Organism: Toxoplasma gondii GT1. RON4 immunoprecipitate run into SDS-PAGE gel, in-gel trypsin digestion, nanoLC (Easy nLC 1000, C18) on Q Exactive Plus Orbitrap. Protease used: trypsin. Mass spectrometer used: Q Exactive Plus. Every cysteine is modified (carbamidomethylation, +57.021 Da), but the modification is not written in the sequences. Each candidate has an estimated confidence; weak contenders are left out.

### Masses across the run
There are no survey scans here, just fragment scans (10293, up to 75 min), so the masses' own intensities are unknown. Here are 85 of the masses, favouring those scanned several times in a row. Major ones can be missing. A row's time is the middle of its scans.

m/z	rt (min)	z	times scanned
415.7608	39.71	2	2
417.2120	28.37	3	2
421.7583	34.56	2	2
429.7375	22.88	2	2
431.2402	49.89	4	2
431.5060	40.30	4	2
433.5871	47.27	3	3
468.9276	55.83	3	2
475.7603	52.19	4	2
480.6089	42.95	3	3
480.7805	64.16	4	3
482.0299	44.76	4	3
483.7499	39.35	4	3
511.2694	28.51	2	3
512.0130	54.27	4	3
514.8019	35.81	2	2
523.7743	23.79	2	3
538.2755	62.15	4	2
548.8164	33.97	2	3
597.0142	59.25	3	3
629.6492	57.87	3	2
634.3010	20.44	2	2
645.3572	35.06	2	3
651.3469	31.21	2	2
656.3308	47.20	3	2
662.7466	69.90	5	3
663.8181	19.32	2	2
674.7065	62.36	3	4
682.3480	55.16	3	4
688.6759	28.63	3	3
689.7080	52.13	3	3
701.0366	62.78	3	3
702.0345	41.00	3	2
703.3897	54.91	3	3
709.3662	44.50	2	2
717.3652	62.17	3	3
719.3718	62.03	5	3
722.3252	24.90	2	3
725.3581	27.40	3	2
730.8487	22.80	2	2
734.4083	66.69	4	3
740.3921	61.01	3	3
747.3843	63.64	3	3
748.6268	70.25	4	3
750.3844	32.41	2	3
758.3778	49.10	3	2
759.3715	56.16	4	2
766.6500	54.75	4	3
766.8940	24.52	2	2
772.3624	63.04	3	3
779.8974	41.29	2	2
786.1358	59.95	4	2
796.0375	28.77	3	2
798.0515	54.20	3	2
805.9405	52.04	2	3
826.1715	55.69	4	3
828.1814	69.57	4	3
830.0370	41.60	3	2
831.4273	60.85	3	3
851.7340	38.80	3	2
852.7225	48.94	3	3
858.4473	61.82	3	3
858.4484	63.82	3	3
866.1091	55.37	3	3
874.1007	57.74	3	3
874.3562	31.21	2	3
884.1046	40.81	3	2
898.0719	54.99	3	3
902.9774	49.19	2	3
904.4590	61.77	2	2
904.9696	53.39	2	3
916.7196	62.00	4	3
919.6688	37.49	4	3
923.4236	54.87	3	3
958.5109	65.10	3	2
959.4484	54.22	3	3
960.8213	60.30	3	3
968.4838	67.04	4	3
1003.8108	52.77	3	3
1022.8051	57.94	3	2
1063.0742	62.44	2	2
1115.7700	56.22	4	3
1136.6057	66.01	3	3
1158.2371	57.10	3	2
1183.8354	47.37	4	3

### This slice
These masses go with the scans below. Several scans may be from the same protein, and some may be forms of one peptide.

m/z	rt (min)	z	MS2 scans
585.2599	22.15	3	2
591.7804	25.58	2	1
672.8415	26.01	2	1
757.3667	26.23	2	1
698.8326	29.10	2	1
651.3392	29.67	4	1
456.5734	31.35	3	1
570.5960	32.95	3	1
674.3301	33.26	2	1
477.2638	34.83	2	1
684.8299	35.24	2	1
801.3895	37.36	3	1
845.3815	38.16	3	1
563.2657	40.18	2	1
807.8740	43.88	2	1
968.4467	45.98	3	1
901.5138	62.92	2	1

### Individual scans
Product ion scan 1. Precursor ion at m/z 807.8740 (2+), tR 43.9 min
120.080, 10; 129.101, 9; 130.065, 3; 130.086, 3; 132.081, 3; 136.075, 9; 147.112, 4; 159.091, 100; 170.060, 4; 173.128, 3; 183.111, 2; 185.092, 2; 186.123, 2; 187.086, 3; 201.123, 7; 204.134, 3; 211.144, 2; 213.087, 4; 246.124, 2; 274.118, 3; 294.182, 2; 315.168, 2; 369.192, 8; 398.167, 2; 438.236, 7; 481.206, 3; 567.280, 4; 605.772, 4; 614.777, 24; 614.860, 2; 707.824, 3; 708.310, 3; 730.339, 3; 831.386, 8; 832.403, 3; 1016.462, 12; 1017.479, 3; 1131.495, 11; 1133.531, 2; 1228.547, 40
Proposed peptide: LSWPDGQTYEGSFK
ID confidence: very high, 99%
Not ruled out: -
From: MORN repeat-containing protein (TGGT1_313290, S7W874)
Fragment annotation: 120.080 immonium F, 129.101 y1-H2O, 130.086 y1-NH3, 136.075 immonium Y, 147.112 y1, 159.091 immonium W, 173.128 a2, 183.111 b2-H2O, 185.092 int(PD-CO), 201.123 b2, 213.087 int(PD), 246.124 int(SW-CO), 274.118 int(SW), 294.182 y2, 369.192 b3-H2O, 398.167 int(PDGQ), 438.236 y4, 567.280 y5, 605.772 y11-H2O++, 614.777 y11++, 707.824 y12++, 730.339 y6, 831.386 y7, 1016.462 y9, 1131.495 y10, 1228.547 y11

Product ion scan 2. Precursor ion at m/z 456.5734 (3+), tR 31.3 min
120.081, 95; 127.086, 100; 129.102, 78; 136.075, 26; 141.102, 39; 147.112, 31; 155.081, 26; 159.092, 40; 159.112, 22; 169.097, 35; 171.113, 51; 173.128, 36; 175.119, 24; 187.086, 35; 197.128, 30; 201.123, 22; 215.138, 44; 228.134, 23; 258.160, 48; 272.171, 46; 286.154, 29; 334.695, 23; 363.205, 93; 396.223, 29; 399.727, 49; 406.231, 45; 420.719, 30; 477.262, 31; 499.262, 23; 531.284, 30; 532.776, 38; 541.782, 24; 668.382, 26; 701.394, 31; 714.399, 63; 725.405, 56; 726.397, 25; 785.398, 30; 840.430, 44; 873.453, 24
Proposed peptide: VWELDGPNGKPR
ID confidence: very high, 99%
Not ruled out: -
From: Eukaryotic translation initiation factor 3 subunit I (TGGT1_289830, A0A125YIM0)
Fragment annotation: 159.092 immonium W, 175.119 y1, 258.160 a2, 272.171 y2, 286.154 b2, 334.695 y6++, 363.205 y7++, 420.719 y8++, 477.262 y9++, 532.776 y10-H2O++, 541.782 y10++, 668.382 y6, 725.405 y7, 840.430 y8

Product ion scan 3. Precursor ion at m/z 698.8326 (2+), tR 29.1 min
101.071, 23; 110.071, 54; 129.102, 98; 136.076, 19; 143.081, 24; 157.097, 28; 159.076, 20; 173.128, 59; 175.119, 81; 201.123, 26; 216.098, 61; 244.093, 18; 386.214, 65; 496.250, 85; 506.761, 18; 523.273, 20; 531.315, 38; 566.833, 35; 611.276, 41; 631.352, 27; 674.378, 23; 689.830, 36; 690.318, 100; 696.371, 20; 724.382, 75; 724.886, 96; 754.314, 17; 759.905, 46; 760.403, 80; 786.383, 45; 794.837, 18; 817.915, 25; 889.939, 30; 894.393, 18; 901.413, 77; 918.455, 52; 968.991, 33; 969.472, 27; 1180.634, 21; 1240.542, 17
Proposed peptide: RLWSQDDYASR
ID confidence: high, 90%
Not ruled out: -
From: Eukaryotic translation initiation factor 3 subunit I (TGGT1_289830, A0A125YIM0)
Fragment annotation: 101.071 immonium Q, 136.076 immonium Y, 175.119 y1, 496.250 y4, 611.276 y5, 689.830 parent-H2O++, 690.318 parent-NH3++, 786.383 b6, 901.413 b7

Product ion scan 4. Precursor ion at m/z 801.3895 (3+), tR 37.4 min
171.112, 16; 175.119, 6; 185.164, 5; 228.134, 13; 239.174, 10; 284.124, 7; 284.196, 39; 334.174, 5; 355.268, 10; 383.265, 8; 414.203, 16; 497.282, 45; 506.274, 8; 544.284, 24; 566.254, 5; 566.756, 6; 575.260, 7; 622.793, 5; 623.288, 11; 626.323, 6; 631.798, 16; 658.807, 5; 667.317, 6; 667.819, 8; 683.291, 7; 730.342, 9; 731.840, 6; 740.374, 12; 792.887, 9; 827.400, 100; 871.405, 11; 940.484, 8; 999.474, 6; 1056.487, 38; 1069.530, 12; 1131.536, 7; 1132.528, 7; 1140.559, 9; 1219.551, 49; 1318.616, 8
Proposed peptide: QGHSMAAGPPTNLAEIPGEPAGSGR
ID confidence: high, 90%
Not ruled out: -
From: MORN repeat-containing protein (TGGT1_313290, S7W874)
Fragment annotation: 175.119 y1, 228.134 int(NL), 284.124 int(PGE), 414.203 y9++, 544.284 y6, 566.254 b12-H2O++, 566.756 b12-H2O++ iso1, 575.260 b12++, 622.793 b13-H2O++, 623.288 b13-NH3++, 631.798 b13++, 658.807 b14-NH3++, 667.317 b14++, 667.819 b14++ iso1, 683.291 b7, 730.342 y8, 731.840 b15++, 827.400 y9, 940.484 y10, 1069.530 y11, 1140.559 y12

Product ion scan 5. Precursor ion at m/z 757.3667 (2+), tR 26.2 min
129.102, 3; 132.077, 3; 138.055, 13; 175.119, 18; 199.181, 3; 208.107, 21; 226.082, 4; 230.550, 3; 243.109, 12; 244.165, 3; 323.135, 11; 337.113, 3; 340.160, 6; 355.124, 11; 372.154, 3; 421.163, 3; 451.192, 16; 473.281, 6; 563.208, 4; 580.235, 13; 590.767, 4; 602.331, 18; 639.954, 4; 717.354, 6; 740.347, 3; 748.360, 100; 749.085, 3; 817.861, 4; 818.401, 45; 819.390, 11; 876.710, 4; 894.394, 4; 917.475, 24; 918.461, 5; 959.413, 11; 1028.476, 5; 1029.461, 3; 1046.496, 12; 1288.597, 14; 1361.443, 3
Proposed peptide: QPNQEVTDENALR
ID confidence: very high, 99%
Not ruled out: -
From: DNA-directed RNA polymerase I RPAC1 (TGGT1_267390, A0A125YSE5)
Fragment annotation: 175.119 y1, 208.107 b2-H2O, 243.109 int(NQ), 323.135 b3-NH3, 340.160 b3, 372.154 int(NQE), 451.192 b4-NH3, 473.281 y4, 580.235 b5-NH3, 602.331 y5, 717.354 y6, 748.360 parent-H2O++, 818.401 y7, 894.394 b8-H2O, 917.475 y8, 1046.496 y9, 1288.597 y11

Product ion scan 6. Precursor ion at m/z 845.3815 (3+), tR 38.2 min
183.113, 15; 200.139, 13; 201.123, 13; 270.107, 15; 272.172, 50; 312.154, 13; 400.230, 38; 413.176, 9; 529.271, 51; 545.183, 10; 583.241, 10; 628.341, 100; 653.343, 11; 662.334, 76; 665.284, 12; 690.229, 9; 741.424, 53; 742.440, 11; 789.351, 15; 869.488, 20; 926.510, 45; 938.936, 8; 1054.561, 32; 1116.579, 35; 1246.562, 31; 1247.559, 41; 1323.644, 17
Proposed peptide: SSDGSEYLDEQPGDGAGQIVEQPR
ID confidence: high, 90%
Not ruled out: -
From: Transmembrane protein (TGGT1_204340, A0A125YZ08)
Fragment annotation: 270.107 int(PGD), 272.172 y2, 400.230 y3, 529.271 y4, 545.183 b6-H2O, 628.341 y5, 662.334 y13++, 741.424 y6, 869.488 y7, 926.510 y8, 1054.561 y10

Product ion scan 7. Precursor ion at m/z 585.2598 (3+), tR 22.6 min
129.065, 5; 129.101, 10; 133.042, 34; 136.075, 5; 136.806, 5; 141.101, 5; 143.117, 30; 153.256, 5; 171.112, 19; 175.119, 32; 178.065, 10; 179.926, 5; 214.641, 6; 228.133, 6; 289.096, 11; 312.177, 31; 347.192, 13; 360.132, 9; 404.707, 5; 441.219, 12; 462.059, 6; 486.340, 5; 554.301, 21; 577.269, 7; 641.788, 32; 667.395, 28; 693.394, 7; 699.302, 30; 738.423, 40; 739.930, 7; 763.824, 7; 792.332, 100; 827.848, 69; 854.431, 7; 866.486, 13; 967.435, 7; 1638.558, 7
Proposed peptide: VAGEDESEEDRQSFR
ID confidence: very high, 99%
Not ruled out: -
From: RNA helicase (TGGT1_260200, S7UY91)
Fragment annotation: 129.065 int(AG), 143.117 a2, 171.112 b2, 175.119 y1, 228.133 b3, 347.192 y5++, 404.707 y6++, 577.269 y9++, 641.788 y10++, 699.302 y11++, 763.824 y12++, 792.332 y13++, 827.848 y14++

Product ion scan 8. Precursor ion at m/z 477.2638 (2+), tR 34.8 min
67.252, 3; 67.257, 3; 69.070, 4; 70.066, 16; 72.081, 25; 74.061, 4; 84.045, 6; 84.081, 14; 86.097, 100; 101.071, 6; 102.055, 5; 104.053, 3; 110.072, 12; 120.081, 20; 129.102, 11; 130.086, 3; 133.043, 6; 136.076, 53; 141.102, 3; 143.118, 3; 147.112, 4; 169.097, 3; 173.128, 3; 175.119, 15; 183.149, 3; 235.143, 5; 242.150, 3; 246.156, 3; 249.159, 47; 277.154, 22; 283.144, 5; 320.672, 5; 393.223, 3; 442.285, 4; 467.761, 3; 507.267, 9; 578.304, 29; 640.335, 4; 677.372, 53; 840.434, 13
Proposed peptide: IYVANFAR
ID confidence: very high, 99%
Not ruled out: -
From: MORN repeat-containing protein (TGGT1_313290, S7W874)
Fragment annotation: 72.081 immonium V, 86.097 immonium L/I, 120.081 immonium F, 136.076 immonium Y, 175.119 y1, 246.156 y2, 249.159 a2, 277.154 b2, 393.223 y3, 507.267 y4, 578.304 y5, 677.372 y6, 840.434 y7

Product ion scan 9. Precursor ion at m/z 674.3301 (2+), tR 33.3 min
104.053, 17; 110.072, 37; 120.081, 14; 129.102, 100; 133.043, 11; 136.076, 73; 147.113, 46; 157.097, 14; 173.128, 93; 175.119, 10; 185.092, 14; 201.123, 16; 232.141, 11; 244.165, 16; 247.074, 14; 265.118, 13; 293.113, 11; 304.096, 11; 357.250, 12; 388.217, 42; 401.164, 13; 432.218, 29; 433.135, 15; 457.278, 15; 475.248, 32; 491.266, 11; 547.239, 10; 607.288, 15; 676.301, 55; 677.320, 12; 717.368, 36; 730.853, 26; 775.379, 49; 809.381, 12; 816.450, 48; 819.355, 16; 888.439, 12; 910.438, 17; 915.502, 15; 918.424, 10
Proposed peptide: MDGEVVEISPSGK
ID confidence: very high, 99%
Not ruled out: -
From: MORN repeat-containing protein (TGGT1_313290, S7W874)
Fragment annotation: 104.053 immonium M, 129.102 y1-H2O, 147.113 y1, 247.074 b2, 304.096 b3, 388.217 y4, 401.164 int(DGEV), 433.135 b4, 475.248 y5, 717.368 y7, 816.450 y8, 915.502 y9

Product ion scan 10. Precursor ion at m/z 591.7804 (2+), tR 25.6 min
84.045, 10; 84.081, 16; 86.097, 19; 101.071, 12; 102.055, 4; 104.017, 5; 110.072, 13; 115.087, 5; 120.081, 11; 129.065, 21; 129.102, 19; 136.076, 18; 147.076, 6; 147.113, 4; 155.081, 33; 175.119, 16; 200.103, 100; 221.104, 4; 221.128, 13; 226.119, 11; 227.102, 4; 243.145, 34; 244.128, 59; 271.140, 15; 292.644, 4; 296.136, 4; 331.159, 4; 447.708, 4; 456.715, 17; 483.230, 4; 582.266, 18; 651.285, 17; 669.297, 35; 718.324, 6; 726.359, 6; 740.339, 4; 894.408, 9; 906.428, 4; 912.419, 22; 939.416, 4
Proposed peptide: AGAAPEFHASPQ
ID confidence: very high, 99%
Not ruled out: -
From: MORN repeat-containing protein (TGGT1_313290, S7W874)
Fragment annotation: 84.045 immonium E-H2O, 101.071 a2, 102.055 immonium E, 110.072 immonium H, 120.081 immonium F, 129.065 b2, 147.076 y1, 200.103 b3, 226.119 y2-H2O, 227.102 y2-NH3, 243.145 a4, 244.128 y2, 271.140 b4, 296.136 int(HAS), 331.159 y3, 447.708 y8-H2O++, 456.715 y8++, 483.230 y9-H2O++, 582.266 int(PEFHA), 669.297 y6-NH3, 894.408 y8-H2O, 912.419 y8

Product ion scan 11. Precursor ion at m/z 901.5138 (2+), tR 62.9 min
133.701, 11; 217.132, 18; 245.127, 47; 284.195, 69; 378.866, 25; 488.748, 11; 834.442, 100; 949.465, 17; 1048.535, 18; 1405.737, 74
Proposed peptide: LGLIPFIVDPTALNYR
ID confidence: high, 90%
Not ruled out: -
From: DNA-directed RNA polymerase I RPAC1 (TGGT1_267390, A0A125YSE5)
Fragment annotation: 217.132 int(PF-CO), 245.127 int(PF), 284.195 b3, 834.442 y7, 949.465 y8, 1048.535 y9, 1405.737 y12

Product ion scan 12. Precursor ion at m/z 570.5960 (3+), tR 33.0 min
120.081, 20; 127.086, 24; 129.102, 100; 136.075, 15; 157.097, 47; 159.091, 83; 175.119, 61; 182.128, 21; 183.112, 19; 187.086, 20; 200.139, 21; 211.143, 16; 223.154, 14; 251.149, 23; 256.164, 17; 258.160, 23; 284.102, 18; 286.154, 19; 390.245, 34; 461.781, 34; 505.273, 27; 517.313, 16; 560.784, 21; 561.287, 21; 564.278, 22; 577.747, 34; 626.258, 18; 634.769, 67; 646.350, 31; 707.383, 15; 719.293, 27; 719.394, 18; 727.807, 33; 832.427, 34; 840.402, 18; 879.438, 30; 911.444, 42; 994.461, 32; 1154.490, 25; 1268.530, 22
Proposed peptide: GVVWNCDCTLDSKR
ID confidence: very high, 99%
Not ruled out: -
From: Eukaryotic translation initiation factor 3 subunit I (TGGT1_289830, A0A125YIM0)
Fragment annotation: 129.102 a2, 157.097 b2, 159.091 immonium W, 175.119 y1, 256.164 b3, 258.160 int(VW-CO), 286.154 int(VW), 390.245 y3, 505.273 y4, 577.747 y9++, 626.258 y10-NH3++, 634.769 y10++, 719.293 y11-NH3++, 719.394 y6, 727.807 y11++, 879.438 y7, 994.461 y8, 1154.490 y9, 1268.530 y10

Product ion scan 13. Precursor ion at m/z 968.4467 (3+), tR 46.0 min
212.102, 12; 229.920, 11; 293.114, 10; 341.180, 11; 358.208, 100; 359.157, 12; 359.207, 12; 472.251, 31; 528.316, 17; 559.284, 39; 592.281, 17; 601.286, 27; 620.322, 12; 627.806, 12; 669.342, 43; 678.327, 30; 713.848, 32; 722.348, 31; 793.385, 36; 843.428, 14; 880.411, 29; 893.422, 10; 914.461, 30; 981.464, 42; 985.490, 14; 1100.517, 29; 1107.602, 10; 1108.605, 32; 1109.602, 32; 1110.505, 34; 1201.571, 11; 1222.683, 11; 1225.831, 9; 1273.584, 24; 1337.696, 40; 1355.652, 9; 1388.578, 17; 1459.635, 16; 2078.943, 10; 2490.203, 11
Proposed peptide: APLFVGEEAADTATAADYETSAYSNPNK
ID confidence: very high, 99%
Not ruled out: -
From: MORN repeat-containing protein (TGGT1_313290, S7W874)
Fragment annotation: 212.102 int(NP), 293.114 int(YE), 341.180 y3-NH3, 358.208 y3, 359.157 int(AADT), 472.251 y4, 528.316 b5, 559.284 y5, 722.348 y6, 793.385 y7, 843.428 b8, 880.411 y8, 914.461 b9, 981.464 y9, 985.490 b10, 1100.517 b11, 1110.505 y10, 1201.571 b12, 1355.652 b14-H2O, 1459.635 y13

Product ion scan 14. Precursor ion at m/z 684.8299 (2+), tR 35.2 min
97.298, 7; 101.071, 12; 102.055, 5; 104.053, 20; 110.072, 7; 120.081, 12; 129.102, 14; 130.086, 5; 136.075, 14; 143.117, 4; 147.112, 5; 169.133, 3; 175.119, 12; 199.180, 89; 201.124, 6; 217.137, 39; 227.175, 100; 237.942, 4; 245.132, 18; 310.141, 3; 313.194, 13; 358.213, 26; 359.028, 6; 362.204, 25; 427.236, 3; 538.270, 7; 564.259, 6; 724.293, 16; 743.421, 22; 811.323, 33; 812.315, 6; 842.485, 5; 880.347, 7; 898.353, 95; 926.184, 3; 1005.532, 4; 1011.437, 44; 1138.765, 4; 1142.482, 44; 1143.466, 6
Proposed peptide: LLMLSSCSDGSAK
ID confidence: very high, 99%
Not ruled out: -
From: Eukaryotic translation initiation factor 3 subunit I (TGGT1_289830, A0A125YIM0)
Fragment annotation: 104.053 immonium M, 129.102 y1-H2O, 130.086 y1-NH3, 147.112 y1, 199.180 a2, 201.124 y2-NH3, 217.137 int(LM-CO), 227.175 b2, 245.132 int(LM), 358.213 b3, 362.204 y4, 564.259 y6, 724.293 y7, 811.323 y8, 880.347 y9-H2O, 898.353 y9, 1011.437 y10, 1142.482 y11

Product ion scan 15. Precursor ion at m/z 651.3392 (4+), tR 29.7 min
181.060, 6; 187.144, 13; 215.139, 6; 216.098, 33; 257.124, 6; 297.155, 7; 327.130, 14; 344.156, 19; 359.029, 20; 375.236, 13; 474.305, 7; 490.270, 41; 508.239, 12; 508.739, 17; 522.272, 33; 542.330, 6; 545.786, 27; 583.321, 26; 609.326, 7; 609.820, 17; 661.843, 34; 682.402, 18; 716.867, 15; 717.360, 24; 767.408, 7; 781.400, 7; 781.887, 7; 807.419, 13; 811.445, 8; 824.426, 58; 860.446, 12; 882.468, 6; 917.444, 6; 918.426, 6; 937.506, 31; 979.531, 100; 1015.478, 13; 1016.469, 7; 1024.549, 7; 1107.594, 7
Proposed peptide: KPAQSAPSGLSQQSQQPAEHAVSLR
ID confidence: very high, 99%
Not ruled out: -
From: MORN repeat-containing protein (TGGT1_313290, S7W874)
Fragment annotation: 216.098 int(QS), 257.124 int(QQ), 297.155 int(PAQ), 344.156 int(SQQ), 375.236 y3, 474.305 y4, 490.270 y9++, 545.786 y10-NH3++, 583.321 b6, 609.326 y11-H2O++, 609.820 y11-NH3++, 661.843 y12++, 682.402 y6, 716.867 y13-H2O++, 717.360 y13-NH3++, 767.408 b8, 781.400 y14-NH3++, 811.445 y7, 824.426 b9, 882.468 y8, 937.506 b10, 979.531 y9, 1024.549 b11, 1107.594 y10

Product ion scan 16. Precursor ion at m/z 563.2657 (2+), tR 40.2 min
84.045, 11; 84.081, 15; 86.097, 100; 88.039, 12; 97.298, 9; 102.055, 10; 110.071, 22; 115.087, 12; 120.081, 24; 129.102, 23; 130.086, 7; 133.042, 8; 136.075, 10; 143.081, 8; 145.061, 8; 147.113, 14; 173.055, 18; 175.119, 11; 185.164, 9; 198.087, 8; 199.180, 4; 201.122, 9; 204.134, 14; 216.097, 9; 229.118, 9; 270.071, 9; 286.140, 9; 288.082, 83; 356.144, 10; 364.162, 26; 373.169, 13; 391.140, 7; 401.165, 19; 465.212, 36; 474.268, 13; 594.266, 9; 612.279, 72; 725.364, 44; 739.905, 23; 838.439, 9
Proposed peptide: DGDLLFTCGK
ID confidence: very high, 99%
Not ruled out: -
From: Eukaryotic translation initiation factor 3 subunit I (TGGT1_289830, A0A125YIM0)
Fragment annotation: 84.081 immonium K-NH3, 86.097 immonium L/I, 88.039 a1, 120.081 immonium F, 129.102 y1-H2O, 130.086 y1-NH3, 133.042 immonium C(cam), 145.061 a2, 147.113 y1, 173.055 b2, 201.122 int(DL-CO), 204.134 y2, 229.118 int(DL), 270.071 b3-H2O, 286.140 int(GDL), 288.082 b3, 364.162 y3, 373.169 a4, 401.165 b4, 465.212 y4, 594.266 y5-H2O, 612.279 y5, 725.364 y6, 838.439 y7

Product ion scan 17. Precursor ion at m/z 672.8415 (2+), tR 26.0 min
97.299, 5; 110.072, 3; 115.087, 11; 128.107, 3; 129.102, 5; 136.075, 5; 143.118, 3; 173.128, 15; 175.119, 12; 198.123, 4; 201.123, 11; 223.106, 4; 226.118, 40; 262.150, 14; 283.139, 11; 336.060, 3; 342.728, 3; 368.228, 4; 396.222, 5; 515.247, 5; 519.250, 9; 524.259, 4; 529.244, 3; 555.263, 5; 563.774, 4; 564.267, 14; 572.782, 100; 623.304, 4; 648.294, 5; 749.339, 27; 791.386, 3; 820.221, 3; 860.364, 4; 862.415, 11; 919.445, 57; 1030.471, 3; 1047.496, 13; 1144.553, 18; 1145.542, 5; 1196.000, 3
Proposed peptide: VTPQGLTEQESR
ID confidence: very high, 99%
Not ruled out: -
From: Transmembrane protein (TGGT1_204340, A0A125YZ08)
Fragment annotation: 173.128 a2, 175.119 y1, 198.123 int(PQ-CO), 201.123 b2, 226.118 int(PQ), 262.150 y2, 283.139 int(PQG), 396.222 int(PQGL), 515.247 y9-H2O++, 519.250 y4, 524.259 y9++, 563.774 y10-H2O++, 564.267 y10-NH3++, 572.782 y10++, 623.304 y11++, 648.294 y5, 749.339 y6, 862.415 y7, 919.445 y8, 1030.471 y9-NH3, 1047.496 y9, 1144.553 y10

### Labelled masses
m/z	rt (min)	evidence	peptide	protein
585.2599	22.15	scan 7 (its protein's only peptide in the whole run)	VAGEDESEEDRQSFR	RNA helicase (S7UY91) (rests on one peptide)
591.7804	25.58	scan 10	AGAAPEFHASPQ	MORN repeat-containing protein (S7W874)
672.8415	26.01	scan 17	VTPQGLTEQESR	Transmembrane protein (A0A125YZ08)
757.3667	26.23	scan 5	QPNQEVTDENALR	DNA-directed RNA polymerase I RPAC1 (A0A125YSE5)
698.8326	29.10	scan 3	RLWSQDDYASR	Eukaryotic translation initiation factor 3 subunit I (A0A125YIM0)
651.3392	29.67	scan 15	KPAQSAPSGLSQQSQQPAEHAVSLR	MORN repeat-containing protein (S7W874)
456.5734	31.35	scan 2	VWELDGPNGKPR	Eukaryotic translation initiation factor 3 subunit I (A0A125YIM0)
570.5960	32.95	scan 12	GVVWNCDCTLDSKR	Eukaryotic translation initiation factor 3 subunit I (A0A125YIM0)
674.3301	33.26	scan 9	MDGEVVEISPSGK	MORN repeat-containing protein (S7W874)
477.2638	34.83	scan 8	IYVANFAR	MORN repeat-containing protein (S7W874)
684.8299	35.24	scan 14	LLMLSSCSDGSAK	Eukaryotic translation initiation factor 3 subunit I (A0A125YIM0)
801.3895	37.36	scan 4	QGHSMAAGPPTNLAEIPGEPAGSGR	MORN repeat-containing protein (S7W874)
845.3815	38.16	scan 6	SSDGSEYLDEQPGDGAGQIVEQPR	Transmembrane protein (A0A125YZ08)
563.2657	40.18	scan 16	DGDLLFTCGK	Eukaryotic translation initiation factor 3 subunit I (A0A125YIM0)
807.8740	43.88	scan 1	LSWPDGQTYEGSFK	MORN repeat-containing protein (S7W874)
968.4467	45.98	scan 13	APLFVGEEAADTATAADYETSAYSNPNK	MORN repeat-containing protein (S7W874)
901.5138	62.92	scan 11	LGLIPFIVDPTALNYR	DNA-directed RNA polymerase I RPAC1 (A0A125YSE5)

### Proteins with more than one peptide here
- Scans 1, 4, 8, 9, 10, 13 and 15: 7 peptides of MORN repeat-containing protein (TGGT1_313290, S7W874). These scans cover residues 14-38, 102-126, 155-168, 325-332, 335-347, 367-394 and 418-429 of its 429 residues.
- Scans 2, 3, 12, 14 and 16: 5 peptides of Eukaryotic translation initiation factor 3 subunit I (TGGT1_289830, A0A125YIM0). These scans cover residues 21-30, 53-66, 128-150 and 203-215 of its 335 residues.
- Scans 5 and 11: 2 peptides of DNA-directed RNA polymerase I RPAC1 (TGGT1_267390, A0A125YSE5). These scans cover residues 120-148 of its 346 residues.
- Scans 6 and 17: 2 peptides of Transmembrane protein (TGGT1_204340, A0A125YZ08). These scans cover residues 98-121 and 470-481 of its 877 residues.